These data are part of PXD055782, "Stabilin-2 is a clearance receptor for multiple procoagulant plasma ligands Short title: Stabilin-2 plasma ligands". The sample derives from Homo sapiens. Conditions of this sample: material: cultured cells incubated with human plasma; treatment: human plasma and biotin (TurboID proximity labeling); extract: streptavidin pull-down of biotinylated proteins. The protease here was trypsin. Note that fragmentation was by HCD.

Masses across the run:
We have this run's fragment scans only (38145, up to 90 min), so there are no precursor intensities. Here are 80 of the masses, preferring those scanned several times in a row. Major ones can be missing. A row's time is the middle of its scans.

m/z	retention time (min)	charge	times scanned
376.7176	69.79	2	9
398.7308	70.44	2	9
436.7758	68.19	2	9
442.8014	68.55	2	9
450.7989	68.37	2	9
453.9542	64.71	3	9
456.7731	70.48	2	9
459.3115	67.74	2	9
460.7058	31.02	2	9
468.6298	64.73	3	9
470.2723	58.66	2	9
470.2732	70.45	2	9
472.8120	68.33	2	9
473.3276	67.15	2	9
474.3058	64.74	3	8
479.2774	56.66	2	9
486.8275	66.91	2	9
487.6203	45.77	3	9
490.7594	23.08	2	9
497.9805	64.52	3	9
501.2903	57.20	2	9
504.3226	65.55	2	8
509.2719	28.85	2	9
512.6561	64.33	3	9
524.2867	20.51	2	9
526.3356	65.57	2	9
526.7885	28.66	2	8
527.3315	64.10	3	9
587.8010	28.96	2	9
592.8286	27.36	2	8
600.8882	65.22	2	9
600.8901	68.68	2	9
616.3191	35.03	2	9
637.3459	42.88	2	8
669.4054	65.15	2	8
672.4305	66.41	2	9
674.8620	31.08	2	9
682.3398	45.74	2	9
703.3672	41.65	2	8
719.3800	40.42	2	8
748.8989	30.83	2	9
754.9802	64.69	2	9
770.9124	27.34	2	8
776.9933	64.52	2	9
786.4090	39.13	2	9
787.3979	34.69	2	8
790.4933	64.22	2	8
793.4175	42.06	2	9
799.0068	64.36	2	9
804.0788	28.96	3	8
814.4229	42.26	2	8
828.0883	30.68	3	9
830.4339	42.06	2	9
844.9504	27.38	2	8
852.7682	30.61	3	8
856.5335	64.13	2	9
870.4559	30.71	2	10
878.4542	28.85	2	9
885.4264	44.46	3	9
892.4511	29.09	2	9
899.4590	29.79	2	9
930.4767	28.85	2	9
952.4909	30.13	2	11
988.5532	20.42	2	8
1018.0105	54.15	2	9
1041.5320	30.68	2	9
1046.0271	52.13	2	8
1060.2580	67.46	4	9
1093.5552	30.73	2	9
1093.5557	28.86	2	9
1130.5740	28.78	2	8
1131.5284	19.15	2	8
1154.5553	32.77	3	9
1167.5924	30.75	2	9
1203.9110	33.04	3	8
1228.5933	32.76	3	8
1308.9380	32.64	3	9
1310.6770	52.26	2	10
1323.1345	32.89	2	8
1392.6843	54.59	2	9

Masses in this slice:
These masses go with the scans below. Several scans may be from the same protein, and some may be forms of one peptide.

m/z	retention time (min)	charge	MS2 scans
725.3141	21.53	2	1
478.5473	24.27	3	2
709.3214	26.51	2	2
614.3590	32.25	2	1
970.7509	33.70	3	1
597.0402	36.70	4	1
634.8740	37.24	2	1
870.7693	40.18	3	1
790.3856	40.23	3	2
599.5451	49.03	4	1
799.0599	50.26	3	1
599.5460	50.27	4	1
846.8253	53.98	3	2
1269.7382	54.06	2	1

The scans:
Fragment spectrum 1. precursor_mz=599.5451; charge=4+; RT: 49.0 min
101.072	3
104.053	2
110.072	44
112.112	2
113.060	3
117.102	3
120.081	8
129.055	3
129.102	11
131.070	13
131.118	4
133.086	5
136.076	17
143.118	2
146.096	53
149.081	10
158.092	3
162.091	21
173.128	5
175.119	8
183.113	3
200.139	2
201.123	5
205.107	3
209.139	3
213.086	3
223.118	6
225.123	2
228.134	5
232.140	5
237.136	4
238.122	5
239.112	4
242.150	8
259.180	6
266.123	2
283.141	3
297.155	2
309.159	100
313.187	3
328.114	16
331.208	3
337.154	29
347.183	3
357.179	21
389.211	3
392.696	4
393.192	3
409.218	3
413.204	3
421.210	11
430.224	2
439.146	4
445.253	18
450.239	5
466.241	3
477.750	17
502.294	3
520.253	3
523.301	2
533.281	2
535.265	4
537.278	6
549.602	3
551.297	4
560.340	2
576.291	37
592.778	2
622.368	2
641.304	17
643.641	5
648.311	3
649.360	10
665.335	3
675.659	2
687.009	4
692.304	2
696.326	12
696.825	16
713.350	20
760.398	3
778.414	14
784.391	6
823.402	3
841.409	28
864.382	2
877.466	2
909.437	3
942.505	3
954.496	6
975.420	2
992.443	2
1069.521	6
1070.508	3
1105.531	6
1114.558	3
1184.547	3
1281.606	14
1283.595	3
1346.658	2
Shortlist:
1. (+26)-YFLQATHVQPDDIGAHMNVGR, probability 85%
2. none of these, probability 15%
Fragment annotation: {"175.119": "y_1", "232.140": "y_2", "331.208": "y_3", "445.253": "y_4", "576.291": "y_5", "713.350": "y_6", "357.179": "y_6++", "784.391": "y_7", "392.696": "y_7++", "841.409": "y_8", "421.210": "y_8++", "954.496": "y_9", "477.750": "y_9++", "1069.521": "y_10", "535.265": "y_10++", "1184.547": "y_11", "592.778": "y_11++", "1281.606": "y_12", "641.304": "y_12++", "823.402": "y_15++", "909.437": "y_17++", "687.009": "y_19+++", "337.154": "b_2", "450.239": "b_3", "1114.558": "b_9", "158.092": "y_1-NH3", "696.326": "y_6-NH3", "696.825": "y_13-NH3++", "162.091": "a_1", "309.159": "a_2", "200.139": "internal VQ-CO", "209.139": "internal HV-CO", "213.086": "internal PD", "228.134": "internal VQ", "237.136": "internal HV", "239.112": "internal TH", "242.150": "internal LQ", "266.123": "internal GAH", "313.187": "internal LQA", "328.114": "internal PDD", "409.218": "internal ATHV", "466.241": "internal THVQ", "101.072": "imm(Q)", "104.053": "imm(M)", "110.072": "imm(H)", "120.081": "imm(F)", "136.076": "imm(Y)"}

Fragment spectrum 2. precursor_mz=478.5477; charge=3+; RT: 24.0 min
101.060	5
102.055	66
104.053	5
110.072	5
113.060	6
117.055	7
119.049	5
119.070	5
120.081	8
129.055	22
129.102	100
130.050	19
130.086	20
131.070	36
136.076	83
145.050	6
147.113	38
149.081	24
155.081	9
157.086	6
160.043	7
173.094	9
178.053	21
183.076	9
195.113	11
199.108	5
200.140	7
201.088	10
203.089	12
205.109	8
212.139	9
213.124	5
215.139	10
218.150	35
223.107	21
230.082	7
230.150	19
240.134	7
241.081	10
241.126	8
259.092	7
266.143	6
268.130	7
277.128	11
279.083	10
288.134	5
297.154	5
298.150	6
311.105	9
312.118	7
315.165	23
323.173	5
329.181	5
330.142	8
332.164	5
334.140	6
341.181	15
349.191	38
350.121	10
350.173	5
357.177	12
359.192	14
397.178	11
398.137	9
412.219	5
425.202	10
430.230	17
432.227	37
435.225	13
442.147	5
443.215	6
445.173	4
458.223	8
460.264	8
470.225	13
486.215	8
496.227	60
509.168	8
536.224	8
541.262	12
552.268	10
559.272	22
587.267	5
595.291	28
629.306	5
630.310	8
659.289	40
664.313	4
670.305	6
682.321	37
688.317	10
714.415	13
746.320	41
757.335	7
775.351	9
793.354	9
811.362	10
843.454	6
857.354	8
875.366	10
Shortlist:
1. TKEAEESYM(ox)MAK, probability 95%
Fragment annotation: {"147.113": "y_1", "218.150": "y_2", "349.191": "y_3", "496.227": "y_4", "659.289": "y_5", "746.320": "y_6", "875.366": "y_7", "230.150": "b_2", "359.192": "b_3", "430.230": "b_4", "559.272": "b_5", "688.317": "b_6", "775.351": "b_7", "129.102": "y_1-H2O", "130.086": "y_1-NH3", "200.140": "y_2-H2O", "332.164": "y_3-NH3", "432.227": "y_4-CH4SO", "595.291": "y_5-CH4SO", "682.321": "y_6-CH4SO", "811.362": "y_7-CH4SO", "857.354": "y_7-H2O", "212.139": "b_2-H2O", "213.124": "b_2-NH3", "341.181": "b_3-H2O", "412.219": "b_4-H2O", "541.262": "b_5-H2O", "670.305": "b_6-H2O", "757.335": "b_7-H2O", "329.181": "internal KEA", "350.121": "internal M(ox)MA", "398.137": "internal SYM(ox)", "442.147": "internal YM(ox)M", "458.223": "internal KEAE", "102.055": "imm(E)", "104.053": "imm(M)", "136.076": "imm(Y)"}

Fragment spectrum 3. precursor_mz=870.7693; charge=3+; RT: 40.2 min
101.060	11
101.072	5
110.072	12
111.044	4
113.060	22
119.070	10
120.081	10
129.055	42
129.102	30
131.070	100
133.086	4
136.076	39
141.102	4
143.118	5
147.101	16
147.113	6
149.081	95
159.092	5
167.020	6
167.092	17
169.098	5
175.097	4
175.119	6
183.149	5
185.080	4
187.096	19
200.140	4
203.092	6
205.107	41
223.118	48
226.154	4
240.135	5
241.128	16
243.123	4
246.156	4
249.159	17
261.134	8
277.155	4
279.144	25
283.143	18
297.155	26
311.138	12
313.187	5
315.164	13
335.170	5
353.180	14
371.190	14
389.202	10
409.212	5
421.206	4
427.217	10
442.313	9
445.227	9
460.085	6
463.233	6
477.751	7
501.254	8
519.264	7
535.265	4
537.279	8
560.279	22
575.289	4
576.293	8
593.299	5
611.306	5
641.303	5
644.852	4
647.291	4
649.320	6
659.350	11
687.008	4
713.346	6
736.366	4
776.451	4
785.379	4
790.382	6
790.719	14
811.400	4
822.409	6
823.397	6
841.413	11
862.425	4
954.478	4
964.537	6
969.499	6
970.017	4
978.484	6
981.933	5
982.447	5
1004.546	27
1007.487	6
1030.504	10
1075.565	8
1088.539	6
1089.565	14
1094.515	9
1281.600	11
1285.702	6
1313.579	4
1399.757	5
Shortlist:
1. LKYFLQATHVQPDDIGAHMNVGR, probability 40%
2. none of these, probability 60%
Fragment annotation: {"175.119": "y_1", "576.293": "y_5", "713.346": "y_6", "841.413": "y_8", "421.206": "y_8++", "477.751": "y_9++", "535.265": "y_10++", "1281.600": "y_12", "641.303": "y_12++", "823.397": "y_15++", "790.382": "y_21+++", "101.072": "imm(Q)", "110.072": "imm(H)", "120.081": "imm(F)", "136.076": "imm(Y)", "790.719": "y_21+++ isotope"}

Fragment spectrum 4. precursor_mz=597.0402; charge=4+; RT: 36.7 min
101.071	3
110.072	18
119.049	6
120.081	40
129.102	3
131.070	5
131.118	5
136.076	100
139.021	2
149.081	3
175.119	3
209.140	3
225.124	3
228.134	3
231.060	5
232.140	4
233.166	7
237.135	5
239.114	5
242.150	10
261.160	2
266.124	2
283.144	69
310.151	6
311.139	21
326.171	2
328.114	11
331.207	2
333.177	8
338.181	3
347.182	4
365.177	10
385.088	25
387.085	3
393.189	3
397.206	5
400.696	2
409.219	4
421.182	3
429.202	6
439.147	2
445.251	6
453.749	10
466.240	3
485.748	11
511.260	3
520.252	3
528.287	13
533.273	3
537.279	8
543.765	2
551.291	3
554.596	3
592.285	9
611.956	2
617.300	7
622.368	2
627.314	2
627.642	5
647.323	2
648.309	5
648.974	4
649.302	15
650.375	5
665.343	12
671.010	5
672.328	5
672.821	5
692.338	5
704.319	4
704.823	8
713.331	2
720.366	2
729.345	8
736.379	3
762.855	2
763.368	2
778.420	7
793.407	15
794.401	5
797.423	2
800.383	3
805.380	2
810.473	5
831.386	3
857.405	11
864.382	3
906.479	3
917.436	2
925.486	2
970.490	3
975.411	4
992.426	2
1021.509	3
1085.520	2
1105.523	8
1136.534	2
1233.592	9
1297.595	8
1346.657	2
Compared with scan 1, this peptide measures about 10.02 Da lighter. Recurring here: scan 1's y_1, y_2, y_3 and y_4.
Shortlist:
1. YFLQATHVQPDDIGAHM(ox)NVGR, probability 99%
Fragment annotation: {"175.119": "y_1", "232.140": "y_2", "331.207": "y_3", "445.251": "y_4", "592.285": "y_5", "729.345": "y_6", "365.177": "y_6++", "800.383": "y_7", "400.696": "y_7++", "857.405": "y_8", "429.202": "y_8++", "970.490": "y_9", "485.748": "y_9++", "1085.520": "y_10", "1297.595": "y_12", "649.302": "y_12++", "713.331": "y_13++", "762.855": "y_14++", "831.386": "y_15++", "554.596": "y_15+++", "917.436": "y_17++", "611.956": "y_17+++", "692.338": "y_19+++", "311.139": "b_2", "528.287": "y_5-CH4SO", "665.343": "y_6-CH4SO", "333.177": "y_6-CH4SO++", "736.379": "y_7-CH4SO", "793.407": "y_8-CH4SO", "397.206": "y_8-CH4SO++", "453.749": "y_9-CH4SO++", "1233.592": "y_12-CH4SO", "617.300": "y_12-CH4SO++", "704.319": "y_13-H2O++", "704.823": "y_13-NH3++", "283.144": "a_2", "209.140": "internal HV-CO", "228.134": "internal VQ", "231.060": "internal DD", "233.166": "internal FL-CO", "237.135": "internal HV", "239.114": "internal TH", "242.150": "internal LQ", "261.160": "internal FL", "266.124": "internal GAH", "310.151": "internal ATH", "328.114": "internal PDD", "338.181": "internal THV", "409.219": "internal ATHV", "466.240": "internal THVQ", "101.071": "imm(Q)", "110.072": "imm(H)", "120.081": "imm(F)", "136.076": "imm(Y)"}

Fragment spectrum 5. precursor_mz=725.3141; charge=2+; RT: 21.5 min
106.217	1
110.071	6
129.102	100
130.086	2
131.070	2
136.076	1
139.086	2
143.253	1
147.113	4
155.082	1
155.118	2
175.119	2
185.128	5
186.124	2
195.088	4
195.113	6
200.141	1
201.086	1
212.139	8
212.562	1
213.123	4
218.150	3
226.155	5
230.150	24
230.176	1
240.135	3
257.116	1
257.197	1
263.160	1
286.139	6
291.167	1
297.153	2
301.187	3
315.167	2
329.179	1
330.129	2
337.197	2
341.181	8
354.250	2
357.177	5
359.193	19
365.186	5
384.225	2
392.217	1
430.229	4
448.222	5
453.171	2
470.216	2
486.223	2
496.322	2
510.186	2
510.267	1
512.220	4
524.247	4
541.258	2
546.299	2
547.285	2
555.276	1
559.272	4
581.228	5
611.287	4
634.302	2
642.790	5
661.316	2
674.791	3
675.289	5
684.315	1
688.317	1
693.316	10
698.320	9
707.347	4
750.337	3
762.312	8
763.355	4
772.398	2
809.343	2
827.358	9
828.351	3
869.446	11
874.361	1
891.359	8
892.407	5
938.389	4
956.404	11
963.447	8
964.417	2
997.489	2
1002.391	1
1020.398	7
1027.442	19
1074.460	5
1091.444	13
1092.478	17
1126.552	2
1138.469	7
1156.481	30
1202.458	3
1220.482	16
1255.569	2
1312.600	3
Compared with scan 2, this peptide measures about 15.99 Da heavier. Recurring here: that scan's b_2, b_3, b_4, b_5, b_6, y_1 and y_2. Moved by the same mass: that scan's y_3 to 365.186, y_4 to 512.220, y_5 to 675.289, y_6 to 762.312, y_7 to 891.359.
Shortlist:
1. TKEAEESYM(ox)M(ox)AK, probability 99%
Fragment annotation: {"147.113": "y_1", "218.150": "y_2", "365.186": "y_3", "512.220": "y_4", "675.289": "y_5", "762.312": "y_6", "891.359": "y_7", "1020.398": "y_8", "1091.444": "y_9", "1220.482": "y_10", "674.791": "y_11++", "230.150": "b_2", "359.193": "b_3", "430.229": "b_4", "559.272": "b_5", "688.317": "b_6", "129.102": "y_1-H2O", "130.086": "y_1-NH3", "200.141": "y_2-H2O", "301.187": "y_3-CH4SO", "448.222": "y_4-CH4SO", "611.287": "y_5-CH4SO", "698.320": "y_6-CH4SO", "827.358": "y_7-CH4SO", "956.404": "y_8-CH4SO", "1002.391": "y_8-H2O", "1027.442": "y_9-CH4SO", "1156.481": "y_10-CH4SO", "642.790": "y_11-CH4SO++", "212.139": "b_2-H2O", "213.123": "b_2-NH3", "341.181": "b_3-H2O", "541.258": "b_5-H2O", "693.316": "prec-CH4SO++", "330.129": "internal EAE", "136.076": "imm(Y)"}

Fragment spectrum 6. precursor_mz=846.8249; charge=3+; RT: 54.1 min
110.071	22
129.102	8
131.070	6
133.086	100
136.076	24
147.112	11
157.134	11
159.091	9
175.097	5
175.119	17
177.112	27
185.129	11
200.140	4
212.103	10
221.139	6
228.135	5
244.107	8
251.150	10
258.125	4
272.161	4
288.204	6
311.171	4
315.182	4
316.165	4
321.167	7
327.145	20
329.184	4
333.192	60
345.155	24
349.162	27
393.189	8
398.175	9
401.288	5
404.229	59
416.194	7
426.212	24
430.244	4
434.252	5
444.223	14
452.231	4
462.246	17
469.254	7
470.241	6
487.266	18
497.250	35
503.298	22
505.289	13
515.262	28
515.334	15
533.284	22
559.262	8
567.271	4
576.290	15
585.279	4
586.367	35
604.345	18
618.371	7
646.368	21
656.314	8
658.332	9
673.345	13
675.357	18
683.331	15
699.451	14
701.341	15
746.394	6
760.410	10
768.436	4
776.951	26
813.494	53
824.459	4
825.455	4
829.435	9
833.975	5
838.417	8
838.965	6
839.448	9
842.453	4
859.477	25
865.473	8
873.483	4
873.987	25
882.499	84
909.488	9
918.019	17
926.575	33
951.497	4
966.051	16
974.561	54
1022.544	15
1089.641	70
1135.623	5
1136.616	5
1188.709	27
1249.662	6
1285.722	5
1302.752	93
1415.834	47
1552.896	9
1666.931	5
Shortlist:
1. KYAARIAPNHLNVYINLANLIR isolated at M+1, probability 99%
Fragment annotation: {"175.119": "y_1", "288.204": "y_2", "401.288": "y_3", "515.334": "y_4", "586.367": "y_5", "699.451": "y_6", "813.494": "y_7", "926.575": "y_8", "1089.641": "y_9", "1188.709": "y_10", "1302.752": "y_11", "1415.834": "y_12", "1552.896": "y_13", "776.951": "y_13++", "1666.931": "y_14", "833.975": "y_14++", "882.499": "y_15++", "918.019": "y_16++", "974.561": "y_17++", "1285.722": "y_11-NH3", "768.436": "y_13-NH3++", "825.455": "y_14-NH3++", "873.987": "y_15-NH3++", "966.051": "y_17-NH3++", "157.134": "internal IA-CO", "185.129": "internal IA", "200.140": "internal LN-CO", "212.103": "internal PN", "228.135": "internal LN", "251.150": "internal HL", "349.162": "internal PNH", "462.246": "internal YAAR", "576.290": "internal PNHLN", "675.357": "internal PNHLNV", "110.071": "imm(H)", "136.076": "imm(Y)"}

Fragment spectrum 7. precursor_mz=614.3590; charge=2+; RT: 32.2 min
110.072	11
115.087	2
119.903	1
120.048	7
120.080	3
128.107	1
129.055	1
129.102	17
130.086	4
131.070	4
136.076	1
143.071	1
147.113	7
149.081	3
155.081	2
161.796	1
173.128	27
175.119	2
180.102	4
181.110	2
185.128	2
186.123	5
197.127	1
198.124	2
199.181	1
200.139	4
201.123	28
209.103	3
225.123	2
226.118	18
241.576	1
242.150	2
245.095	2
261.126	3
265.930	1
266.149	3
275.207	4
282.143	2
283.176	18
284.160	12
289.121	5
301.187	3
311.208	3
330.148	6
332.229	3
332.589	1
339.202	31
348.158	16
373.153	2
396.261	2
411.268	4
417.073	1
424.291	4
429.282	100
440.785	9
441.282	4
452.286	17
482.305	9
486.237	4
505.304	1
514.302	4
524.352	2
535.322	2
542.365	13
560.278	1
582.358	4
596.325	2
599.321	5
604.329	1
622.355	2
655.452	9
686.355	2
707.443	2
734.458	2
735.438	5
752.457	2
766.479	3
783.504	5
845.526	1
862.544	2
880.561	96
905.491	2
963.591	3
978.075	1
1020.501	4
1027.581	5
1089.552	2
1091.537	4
Shortlist:
1. SLM(ox)PQIIPGKK, probability 99%
Fragment annotation: {"147.113": "y_1", "275.207": "y_2", "332.229": "y_3", "429.282": "y_4", "542.365": "y_5", "655.452": "y_6", "783.504": "y_7", "880.561": "y_8", "440.785": "y_8++", "514.302": "y_9++", "201.123": "b_2", "348.158": "b_3", "686.355": "b_6", "129.102": "y_1-H2O", "130.086": "y_1-NH3", "411.268": "y_4-H2O", "766.479": "y_7-NH3", "963.591": "y_9-CH4SO", "482.305": "y_9-CH4SO++", "284.160": "b_3-CH4SO", "330.148": "b_3-H2O", "622.355": "b_6-CH4SO", "735.438": "b_7-CH4SO", "173.128": "a_2", "582.358": "prec-CH4SO++", "155.081": "internal PG", "186.123": "internal GK", "198.124": "internal PQ-CO", "226.118": "internal PQ", "242.150": "internal QI", "245.095": "internal M(ox)P", "261.126": "internal LM(ox)", "283.176": "internal PGK", "339.202": "internal PQI", "373.153": "internal M(ox)PQ", "396.261": "internal IPGK", "452.286": "internal PQII", "486.237": "internal LM(ox)PQ"}

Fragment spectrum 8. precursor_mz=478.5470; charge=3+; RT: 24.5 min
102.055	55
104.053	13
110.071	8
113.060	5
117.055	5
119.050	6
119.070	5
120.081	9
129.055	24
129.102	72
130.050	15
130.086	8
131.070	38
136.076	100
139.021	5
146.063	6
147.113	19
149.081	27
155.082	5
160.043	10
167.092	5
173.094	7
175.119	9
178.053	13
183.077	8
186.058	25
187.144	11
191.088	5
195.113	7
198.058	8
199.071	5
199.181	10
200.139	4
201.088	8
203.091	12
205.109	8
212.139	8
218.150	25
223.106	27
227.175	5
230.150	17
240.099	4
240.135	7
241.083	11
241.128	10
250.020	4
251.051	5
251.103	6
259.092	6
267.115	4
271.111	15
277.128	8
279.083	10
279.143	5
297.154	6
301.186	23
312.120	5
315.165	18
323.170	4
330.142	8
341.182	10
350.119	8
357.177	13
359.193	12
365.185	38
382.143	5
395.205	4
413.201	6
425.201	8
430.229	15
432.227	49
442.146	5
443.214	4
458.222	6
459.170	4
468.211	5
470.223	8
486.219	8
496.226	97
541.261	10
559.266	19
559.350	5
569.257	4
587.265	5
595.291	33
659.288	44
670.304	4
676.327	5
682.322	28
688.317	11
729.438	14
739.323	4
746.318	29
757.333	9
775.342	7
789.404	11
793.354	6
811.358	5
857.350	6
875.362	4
The same precursor as scan 2. A modification may sit on another residue here, which would move the fragments between the two sites. The peaks in common include that scan's b_6, b_7, y_1, y_2, y_4, y_5, y_6 and y_7.
Shortlist:
1. TKEAEESYMM(ox)AK, probability 95%
Fragment annotation: {"147.113": "y_1", "218.150": "y_2", "365.185": "y_3", "496.226": "y_4", "659.288": "y_5", "746.318": "y_6", "875.362": "y_7", "230.150": "b_2", "359.193": "b_3", "430.229": "b_4", "559.266": "b_5", "688.317": "b_6", "775.342": "b_7", "129.102": "y_1-H2O", "130.086": "y_1-NH3", "200.139": "y_2-H2O", "301.186": "y_3-CH4SO", "432.227": "y_4-CH4SO", "595.291": "y_5-CH4SO", "682.322": "y_6-CH4SO", "857.350": "y_7-H2O", "212.139": "b_2-H2O", "341.182": "b_3-H2O", "413.201": "b_4-NH3", "541.261": "b_5-H2O", "670.304": "b_6-H2O", "757.333": "b_7-H2O", "350.119": "internal MM(ox)A", "382.143": "internal SYM", "442.146": "internal YMM(ox)", "458.222": "internal KEAE", "459.170": "internal EAEE", "102.055": "imm(E)", "104.053": "imm(M)", "136.076": "imm(Y)"}

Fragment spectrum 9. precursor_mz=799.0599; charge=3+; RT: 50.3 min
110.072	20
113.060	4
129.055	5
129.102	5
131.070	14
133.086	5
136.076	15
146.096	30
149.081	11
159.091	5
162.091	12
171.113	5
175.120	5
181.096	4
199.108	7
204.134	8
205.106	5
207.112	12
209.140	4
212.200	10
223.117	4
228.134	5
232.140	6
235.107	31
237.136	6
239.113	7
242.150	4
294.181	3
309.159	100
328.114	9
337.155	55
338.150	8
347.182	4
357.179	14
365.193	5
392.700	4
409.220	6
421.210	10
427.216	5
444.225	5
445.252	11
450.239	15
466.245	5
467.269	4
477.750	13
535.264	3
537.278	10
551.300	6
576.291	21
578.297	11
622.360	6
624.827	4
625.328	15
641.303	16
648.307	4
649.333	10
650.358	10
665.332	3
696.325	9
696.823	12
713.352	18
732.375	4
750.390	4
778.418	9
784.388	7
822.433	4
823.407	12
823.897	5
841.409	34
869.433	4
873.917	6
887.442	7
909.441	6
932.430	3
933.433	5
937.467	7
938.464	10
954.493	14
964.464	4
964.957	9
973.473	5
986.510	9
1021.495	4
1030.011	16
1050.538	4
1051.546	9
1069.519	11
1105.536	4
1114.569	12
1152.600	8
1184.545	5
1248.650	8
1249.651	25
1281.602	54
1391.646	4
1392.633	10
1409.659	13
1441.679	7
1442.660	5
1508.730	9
The same neutral mass as scan 1, in a different charge state. Recurring here: that scan's y_9, y_9++, y_10, y_10++, y_11, y_12, y_12++ and y_17++.
Shortlist:
1. (+26)-YFLQATHVQPDDIGAHMNVGR, probability 85%
2. none of these, probability 15%
Fragment annotation: {"175.120": "y_1", "232.140": "y_2", "445.252": "y_4", "576.291": "y_5", "713.352": "y_6", "357.179": "y_6++", "784.388": "y_7", "392.700": "y_7++", "841.409": "y_8", "421.210": "y_8++", "954.493": "y_9", "477.750": "y_9++", "1069.519": "y_10", "535.264": "y_10++", "1184.545": "y_11", "1281.602": "y_12", "641.303": "y_12++", "1409.659": "y_13", "1508.730": "y_14", "873.917": "y_16++", "909.441": "y_17++", "973.473": "y_18++", "1030.011": "y_19++", "337.155": "b_2", "450.239": "b_3", "578.297": "b_4", "649.333": "b_5", "887.442": "b_7", "444.225": "b_7++", "986.510": "b_8", "1114.569": "b_9", "1441.679": "b_12", "696.325": "y_6-NH3", "937.467": "y_9-NH3", "1391.646": "y_13-H2O", "1392.633": "y_13-NH3", "696.823": "y_13-NH3++", "964.464": "y_18-H2O++", "964.957": "y_18-NH3++", "1021.495": "y_19-NH3++", "732.375": "b_6-H2O", "869.433": "b_7-H2O", "162.091": "a_1", "309.159": "a_2", "171.113": "internal IG", "209.140": "internal HV-CO", "228.134": "internal VQ", "237.136": "internal HV", "239.113": "internal TH", "242.150": "internal LQ", "328.114": "internal PDD", "365.193": "internal HVQ", "409.220": "internal ATHV", "466.245": "internal THVQ", "110.072": "imm(H)", "136.076": "imm(Y)"}

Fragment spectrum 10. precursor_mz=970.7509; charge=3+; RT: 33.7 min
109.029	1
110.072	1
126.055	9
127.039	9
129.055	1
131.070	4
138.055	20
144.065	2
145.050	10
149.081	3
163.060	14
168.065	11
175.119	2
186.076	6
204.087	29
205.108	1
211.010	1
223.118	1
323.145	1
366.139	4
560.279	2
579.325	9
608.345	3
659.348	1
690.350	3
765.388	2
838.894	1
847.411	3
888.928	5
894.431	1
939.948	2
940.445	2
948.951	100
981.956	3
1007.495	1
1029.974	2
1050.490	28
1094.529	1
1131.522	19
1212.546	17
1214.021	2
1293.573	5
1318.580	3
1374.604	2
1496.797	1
Shortlist:
1. AN(HexNAc2Hex5)ESRLEEADQLYR, probability 90%
Fragment annotation: {"175.119": "y_1", "579.325": "y_4", "765.388": "y_6", "894.431": "y_7", "690.350": "y_11++", "138.055": "oxonium HexNAc fragment", "144.065": "oxonium HexNAc fragment", "168.065": "oxonium HexNAc-2H2O", "186.076": "oxonium HexNAc-H2O", "204.087": "oxonium HexNAc", "366.139": "oxonium HexHexNAc", "847.411": "Y0++", "948.951": "Y1++", "1050.490": "Y2++", "1131.522": "Y3++", "1212.546": "Y4++", "1293.573": "Y5++"}

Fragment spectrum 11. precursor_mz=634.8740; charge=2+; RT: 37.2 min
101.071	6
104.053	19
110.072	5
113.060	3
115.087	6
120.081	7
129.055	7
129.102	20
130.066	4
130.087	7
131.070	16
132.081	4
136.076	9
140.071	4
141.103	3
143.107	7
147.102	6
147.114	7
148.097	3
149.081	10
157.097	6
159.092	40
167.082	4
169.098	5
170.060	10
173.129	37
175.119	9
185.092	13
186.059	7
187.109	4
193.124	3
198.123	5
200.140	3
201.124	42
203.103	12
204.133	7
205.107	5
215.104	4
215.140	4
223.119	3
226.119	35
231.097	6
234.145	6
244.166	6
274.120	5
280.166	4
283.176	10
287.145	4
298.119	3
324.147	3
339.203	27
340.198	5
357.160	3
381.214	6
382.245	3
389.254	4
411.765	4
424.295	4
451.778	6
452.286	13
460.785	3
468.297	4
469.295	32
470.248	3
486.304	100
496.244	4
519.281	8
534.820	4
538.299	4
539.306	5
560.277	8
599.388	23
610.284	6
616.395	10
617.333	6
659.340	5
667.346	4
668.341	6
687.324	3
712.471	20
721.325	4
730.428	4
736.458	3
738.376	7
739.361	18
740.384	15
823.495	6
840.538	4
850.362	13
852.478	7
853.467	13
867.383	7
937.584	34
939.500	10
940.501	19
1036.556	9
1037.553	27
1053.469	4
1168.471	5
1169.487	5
Compared with scan 7, the neutral mass is about 41.03 Da heavier. Shared peaks include that scan's b_2 and y_1. Moved by the same mass, divided by the ion's charge: scan 7's y_9++ to 534.820.
Shortlist:
1. SLMPQIIPGK(cam)K, probability 70%
2. none of these, probability 30%
Fragment annotation: {"147.114": "y_1", "389.254": "y_3", "486.304": "y_4", "599.388": "y_5", "712.471": "y_6", "840.538": "y_7", "937.584": "y_8", "469.295": "y_8++", "534.820": "y_9++", "201.124": "b_2", "129.102": "y_1-H2O", "130.087": "y_1-NH3", "468.297": "y_4-H2O", "823.495": "y_7-NH3", "460.785": "y_8-NH3++", "173.129": "a_2", "339.203": "internal PQI", "340.198": "internal PGK(cam)", "357.160": "internal MPQ", "452.286": "internal PQII", "470.248": "internal LMPQ", "101.071": "imm(Q)", "104.053": "imm(M)"}

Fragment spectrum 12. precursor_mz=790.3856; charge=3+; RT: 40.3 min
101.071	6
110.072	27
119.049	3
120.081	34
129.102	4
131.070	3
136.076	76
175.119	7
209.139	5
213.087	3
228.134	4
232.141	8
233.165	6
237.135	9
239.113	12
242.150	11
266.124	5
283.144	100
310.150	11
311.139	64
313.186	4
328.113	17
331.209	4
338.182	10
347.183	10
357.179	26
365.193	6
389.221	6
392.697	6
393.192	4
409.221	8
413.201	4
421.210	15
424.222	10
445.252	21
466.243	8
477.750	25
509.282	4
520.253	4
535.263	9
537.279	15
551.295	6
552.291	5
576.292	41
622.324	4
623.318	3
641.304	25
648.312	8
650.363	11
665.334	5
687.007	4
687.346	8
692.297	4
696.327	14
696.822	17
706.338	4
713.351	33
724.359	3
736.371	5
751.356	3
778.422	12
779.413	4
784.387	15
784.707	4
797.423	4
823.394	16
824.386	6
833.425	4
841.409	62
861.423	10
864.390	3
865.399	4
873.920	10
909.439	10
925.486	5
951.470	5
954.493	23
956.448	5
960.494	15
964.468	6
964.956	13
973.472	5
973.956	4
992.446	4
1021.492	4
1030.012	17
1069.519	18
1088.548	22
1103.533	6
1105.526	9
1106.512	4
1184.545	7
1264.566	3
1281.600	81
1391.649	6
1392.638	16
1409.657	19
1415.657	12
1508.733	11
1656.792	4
Relative to scan 4, this peptide measures about 16.00 Da lighter. Recurring here: that scan's b_2, y_1, y_2, y_3 and y_4. Shifted by that mass, divided by the ion's charge: scan 4's y_5 to 576.292, y_6 to 713.351, y_6++ to 357.179, y_7 to 784.387, y_7++ to 392.697.
Shortlist:
1. YFLQATHVQPDDIGAHMNVGR, probability 99%
Fragment annotation: {"175.119": "y_1", "232.141": "y_2", "331.209": "y_3", "445.252": "y_4", "576.292": "y_5", "713.351": "y_6", "357.179": "y_6++", "784.387": "y_7", "392.697": "y_7++", "841.409": "y_8", "421.210": "y_8++", "954.493": "y_9", "477.750": "y_9++", "1069.519": "y_10", "535.263": "y_10++", "1184.545": "y_11", "1281.600": "y_12", "641.304": "y_12++", "1409.657": "y_13", "1508.733": "y_14", "823.394": "y_15++", "873.920": "y_16++", "909.439": "y_17++", "973.472": "y_18++", "1030.012": "y_19++", "687.007": "y_19+++", "311.139": "b_2", "424.222": "b_3", "623.318": "b_5", "724.359": "b_6", "861.423": "b_7", "960.494": "b_8", "1088.548": "b_9", "1415.657": "b_12", "1656.792": "b_15", "696.327": "y_6-NH3", "824.386": "y_8-NH3", "1264.566": "y_12-NH3", "1391.649": "y_13-H2O", "1392.638": "y_13-NH3", "696.822": "y_13-NH3++", "865.399": "y_16-NH3++", "964.468": "y_18-H2O++", "964.956": "y_18-NH3++", "1021.492": "y_19-NH3++", "283.144": "a_2", "833.425": "a_7", "784.707": "prec-NH3+++", "209.139": "internal HV-CO", "213.087": "internal PD", "228.134": "internal VQ", "237.135": "internal HV", "239.113": "internal TH", "242.150": "internal LQ", "266.124": "internal GAH", "310.150": "internal ATH", "313.186": "internal LQA", "328.113": "internal PDD", "338.182": "internal THV", "365.193": "internal HVQ", "389.221": "internal FLQ", "409.221": "internal ATHV", "466.243": "internal THVQ", "101.071": "imm(Q)", "110.072": "imm(H)", "120.081": "imm(F)", "136.076": "imm(Y)", "687.346": "y_19+++ isotope"}

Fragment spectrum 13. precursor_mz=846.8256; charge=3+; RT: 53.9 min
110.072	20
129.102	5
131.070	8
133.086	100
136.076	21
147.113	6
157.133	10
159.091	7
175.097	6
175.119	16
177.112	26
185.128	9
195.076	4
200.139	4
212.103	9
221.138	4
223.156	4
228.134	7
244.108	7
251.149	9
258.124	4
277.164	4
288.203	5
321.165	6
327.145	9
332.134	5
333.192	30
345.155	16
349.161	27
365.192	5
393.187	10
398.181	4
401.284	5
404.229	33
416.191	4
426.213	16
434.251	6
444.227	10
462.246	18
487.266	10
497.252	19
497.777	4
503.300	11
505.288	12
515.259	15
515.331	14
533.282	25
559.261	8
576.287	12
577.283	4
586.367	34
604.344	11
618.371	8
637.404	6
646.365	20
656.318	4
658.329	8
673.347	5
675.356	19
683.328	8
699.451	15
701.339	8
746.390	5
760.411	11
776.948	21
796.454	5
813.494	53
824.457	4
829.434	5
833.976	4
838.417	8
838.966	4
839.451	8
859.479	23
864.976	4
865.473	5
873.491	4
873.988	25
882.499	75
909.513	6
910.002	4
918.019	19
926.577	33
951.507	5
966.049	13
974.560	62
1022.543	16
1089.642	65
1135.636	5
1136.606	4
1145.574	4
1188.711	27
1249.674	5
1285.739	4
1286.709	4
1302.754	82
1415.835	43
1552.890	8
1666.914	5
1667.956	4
Shortlist:
1. KYAARIAPNHLNVYINLANLIR isolated at M+1, probability 99%
Fragment annotation: {"175.119": "y_1", "288.203": "y_2", "401.284": "y_3", "515.331": "y_4", "586.367": "y_5", "699.451": "y_6", "813.494": "y_7", "926.577": "y_8", "1089.642": "y_9", "1188.711": "y_10", "1302.754": "y_11", "1415.835": "y_12", "1552.890": "y_13", "776.948": "y_13++", "833.976": "y_14++", "882.499": "y_15++", "918.019": "y_16++", "974.560": "y_17++", "873.988": "y_15-NH3++", "909.513": "y_16-NH3++", "966.049": "y_17-NH3++", "157.133": "internal IA-CO", "185.128": "internal IA", "200.139": "internal LN-CO", "212.103": "internal PN", "223.156": "internal HL-CO", "228.134": "internal LN", "251.149": "internal HL", "349.161": "internal PNH", "365.192": "internal NHL", "462.246": "internal YAAR", "576.287": "internal PNHLN", "675.356": "internal PNHLNV", "110.072": "imm(H)", "136.076": "imm(Y)"}

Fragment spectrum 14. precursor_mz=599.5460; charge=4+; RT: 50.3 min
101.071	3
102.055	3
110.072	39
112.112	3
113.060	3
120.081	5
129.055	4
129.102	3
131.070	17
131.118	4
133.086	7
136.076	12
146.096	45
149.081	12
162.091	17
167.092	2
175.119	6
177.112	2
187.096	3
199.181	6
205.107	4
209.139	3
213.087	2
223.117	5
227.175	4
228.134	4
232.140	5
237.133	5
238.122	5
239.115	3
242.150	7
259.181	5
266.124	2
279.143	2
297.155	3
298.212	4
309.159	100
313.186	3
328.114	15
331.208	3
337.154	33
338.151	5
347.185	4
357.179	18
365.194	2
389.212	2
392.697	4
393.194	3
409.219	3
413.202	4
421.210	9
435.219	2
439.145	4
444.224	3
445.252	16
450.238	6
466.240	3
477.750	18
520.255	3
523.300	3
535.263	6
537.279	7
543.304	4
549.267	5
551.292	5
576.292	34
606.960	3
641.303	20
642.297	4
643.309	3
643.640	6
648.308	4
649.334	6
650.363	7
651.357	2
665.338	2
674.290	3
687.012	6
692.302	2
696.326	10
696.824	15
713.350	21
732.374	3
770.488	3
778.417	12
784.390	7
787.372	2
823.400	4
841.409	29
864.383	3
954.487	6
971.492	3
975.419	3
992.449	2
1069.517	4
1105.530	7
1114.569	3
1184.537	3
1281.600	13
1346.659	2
Same neutral mass as scan 9, in a different charge state and at about the same time. The peaks in common include scan 9's y_8++, y_9, y_9++, y_10, y_10++, y_11, y_12 and y_12++.
Shortlist:
1. (+26)-YFLQATHVQPDDIGAHMNVGR, probability 85%
2. none of these, probability 15%
Fragment annotation: {"175.119": "y_1", "232.140": "y_2", "331.208": "y_3", "445.252": "y_4", "576.292": "y_5", "713.350": "y_6", "357.179": "y_6++", "784.390": "y_7", "392.697": "y_7++", "841.409": "y_8", "421.210": "y_8++", "954.487": "y_9", "477.750": "y_9++", "1069.517": "y_10", "535.263": "y_10++", "1184.537": "y_11", "1281.600": "y_12", "641.303": "y_12++", "823.400": "y_15++", "549.267": "y_15+++", "687.012": "y_19+++", "337.154": "b_2", "450.238": "b_3", "649.334": "b_5", "444.224": "b_7++", "1114.569": "b_9", "696.326": "y_6-NH3", "696.824": "y_13-NH3++", "732.374": "b_6-H2O", "435.219": "b_7-H2O++", "162.091": "a_1", "309.159": "a_2", "209.139": "internal HV-CO", "213.087": "internal PD", "228.134": "internal VQ", "237.133": "internal HV", "239.115": "internal TH", "242.150": "internal LQ", "266.124": "internal GAH", "313.186": "internal LQA", "328.114": "internal PDD", "365.194": "internal HVQ", "409.219": "internal ATHV", "466.240": "internal THVQ", "101.071": "imm(Q)", "110.072": "imm(H)", "120.081": "imm(F)", "136.076": "imm(Y)"}

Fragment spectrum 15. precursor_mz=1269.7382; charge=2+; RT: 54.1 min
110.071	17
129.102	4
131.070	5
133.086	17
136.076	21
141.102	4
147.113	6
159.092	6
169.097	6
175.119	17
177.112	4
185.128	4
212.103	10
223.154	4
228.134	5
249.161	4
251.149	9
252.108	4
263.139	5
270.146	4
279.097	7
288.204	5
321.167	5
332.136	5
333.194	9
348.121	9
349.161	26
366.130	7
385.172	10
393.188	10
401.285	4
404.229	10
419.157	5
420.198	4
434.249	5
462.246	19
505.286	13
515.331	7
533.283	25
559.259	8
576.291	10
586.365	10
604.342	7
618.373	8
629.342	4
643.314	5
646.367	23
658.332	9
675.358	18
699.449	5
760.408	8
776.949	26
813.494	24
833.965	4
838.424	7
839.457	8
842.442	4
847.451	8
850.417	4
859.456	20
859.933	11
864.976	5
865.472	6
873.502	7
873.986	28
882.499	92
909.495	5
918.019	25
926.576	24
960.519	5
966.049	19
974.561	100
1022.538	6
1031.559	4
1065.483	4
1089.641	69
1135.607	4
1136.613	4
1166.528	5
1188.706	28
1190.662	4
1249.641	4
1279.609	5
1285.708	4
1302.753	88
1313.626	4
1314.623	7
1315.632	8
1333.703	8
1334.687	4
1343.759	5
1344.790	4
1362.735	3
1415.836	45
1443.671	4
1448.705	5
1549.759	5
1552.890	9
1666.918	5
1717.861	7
Shortlist:
1. KYAARIAPNHLNVYINLANLIR isolated at M+1, probability 90%
Fragment annotation: {"175.119": "y_1", "288.204": "y_2", "401.285": "y_3", "515.331": "y_4", "586.365": "y_5", "699.449": "y_6", "813.494": "y_7", "926.576": "y_8", "1089.641": "y_9", "1188.706": "y_10", "1302.753": "y_11", "1415.836": "y_12", "1552.890": "y_13", "776.949": "y_13++", "1666.918": "y_14", "833.965": "y_14++", "882.499": "y_15++", "918.019": "y_16++", "974.561": "y_17++", "1285.708": "y_11-NH3", "873.986": "y_15-NH3++", "909.495": "y_16-NH3++", "966.049": "y_17-NH3++", "141.102": "internal AP-CO", "169.097": "internal AP", "185.128": "internal IA", "212.103": "internal PN", "223.154": "internal HL-CO", "228.134": "internal LN", "251.149": "internal HL", "252.108": "internal NH", "263.139": "internal VY", "349.161": "internal PNH", "420.198": "internal APNH", "462.246": "internal YAAR", "576.291": "internal PNHLN", "675.358": "internal PNHLNV", "110.071": "imm(H)", "136.076": "imm(Y)"}

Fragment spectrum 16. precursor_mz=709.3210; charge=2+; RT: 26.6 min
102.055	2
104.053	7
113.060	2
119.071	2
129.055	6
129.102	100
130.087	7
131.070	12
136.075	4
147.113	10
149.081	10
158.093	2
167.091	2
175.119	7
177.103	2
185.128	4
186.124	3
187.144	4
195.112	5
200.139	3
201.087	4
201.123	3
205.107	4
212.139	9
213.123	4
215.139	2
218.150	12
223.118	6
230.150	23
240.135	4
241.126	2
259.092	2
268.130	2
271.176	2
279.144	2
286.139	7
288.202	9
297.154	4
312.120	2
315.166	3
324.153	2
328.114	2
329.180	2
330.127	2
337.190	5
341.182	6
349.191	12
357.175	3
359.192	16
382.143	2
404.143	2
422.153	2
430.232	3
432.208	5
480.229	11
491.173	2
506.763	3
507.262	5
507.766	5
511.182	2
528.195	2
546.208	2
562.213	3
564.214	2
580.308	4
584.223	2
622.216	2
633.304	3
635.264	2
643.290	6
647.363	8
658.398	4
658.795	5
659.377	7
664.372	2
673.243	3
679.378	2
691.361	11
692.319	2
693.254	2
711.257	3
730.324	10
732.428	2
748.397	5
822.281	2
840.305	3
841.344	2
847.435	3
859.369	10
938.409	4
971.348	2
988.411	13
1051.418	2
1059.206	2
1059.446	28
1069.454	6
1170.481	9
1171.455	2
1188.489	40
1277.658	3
Compared with scan 8, this peptide measures about 15.99 Da lighter. Recurring here: that scan's b_2, b_3, b_4, y_1 and y_2. Shifted by that mass: scan 8's y_3 to 349.191, y_4 to 480.229, y_5 to 643.290, y_6 to 730.324, y_7 to 859.369.
Shortlist:
1. TKEAEESYMMAK, probability 99%
Fragment annotation: {"147.113": "y_1", "218.150": "y_2", "349.191": "y_3", "480.229": "y_4", "643.290": "y_5", "730.324": "y_6", "859.369": "y_7", "988.411": "y_8", "1059.446": "y_9", "1188.489": "y_10", "658.795": "y_11++", "230.150": "b_2", "359.192": "b_3", "430.232": "b_4", "938.409": "b_8", "1069.454": "b_9", "129.102": "y_1-H2O", "130.087": "y_1-NH3", "200.139": "y_2-H2O", "201.123": "y_2-NH3", "1170.481": "y_10-H2O", "1171.455": "y_10-NH3", "212.139": "b_2-H2O", "213.123": "b_2-NH3", "341.182": "b_3-H2O", "201.087": "internal EA", "259.092": "internal EE", "312.120": "internal EAE-H2O", "329.180": "internal KEA", "330.127": "internal EAE", "382.143": "internal SYM", "511.182": "internal ESYM", "102.055": "imm(E)", "104.053": "imm(M)", "136.075": "imm(Y)"}

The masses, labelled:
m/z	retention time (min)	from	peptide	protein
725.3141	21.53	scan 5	TKEAEESYM(ox)M(ox)AK	TMTC3
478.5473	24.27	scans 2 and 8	TKEAEESYM(ox)MAK	TMTC3
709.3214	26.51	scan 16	TKEAEESYMMAK	TMTC3
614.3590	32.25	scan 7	SLM(ox)PQIIPGKK	TMTC3
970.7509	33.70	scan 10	AN(HexNAc2Hex5)ESRLEEADQLYR	TMTC3
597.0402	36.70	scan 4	YFLQATHVQPDDIGAHM(ox)NVGR	TMTC3
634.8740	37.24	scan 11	SLMPQIIPGK(cam)K (uncertain)	TMTC3, if the peptide is right
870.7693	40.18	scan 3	LKYFLQATHVQPDDIGAHMNVGR (only a guess)	TMTC3, if the peptide is right
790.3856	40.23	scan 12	YFLQATHVQPDDIGAHMNVGR	TMTC3
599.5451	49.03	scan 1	(+26)-YFLQATHVQPDDIGAHMNVGR	TMTC3
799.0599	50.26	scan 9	(+26)-YFLQATHVQPDDIGAHMNVGR	TMTC3
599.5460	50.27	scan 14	(+26)-YFLQATHVQPDDIGAHMNVGR	TMTC3
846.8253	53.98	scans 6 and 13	KYAARIAPNHLNVYINLANLIR isolated at M+1	TMTC3
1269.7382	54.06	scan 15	KYAARIAPNHLNVYINLANLIR isolated at M+1	TMTC3

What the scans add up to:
- Scans 1, 2, 4, 5, 6, 7, 8, 9, 10, 12, 13, 14, 15 and 16: 5 peptides of Protein O-mannosyl-transferase TMTC3 (TMTC3, Q6ZXV5). These scans cover residues 468-488 and 496-553 of its 915 residues. Scans 3 and 11 may belong here too.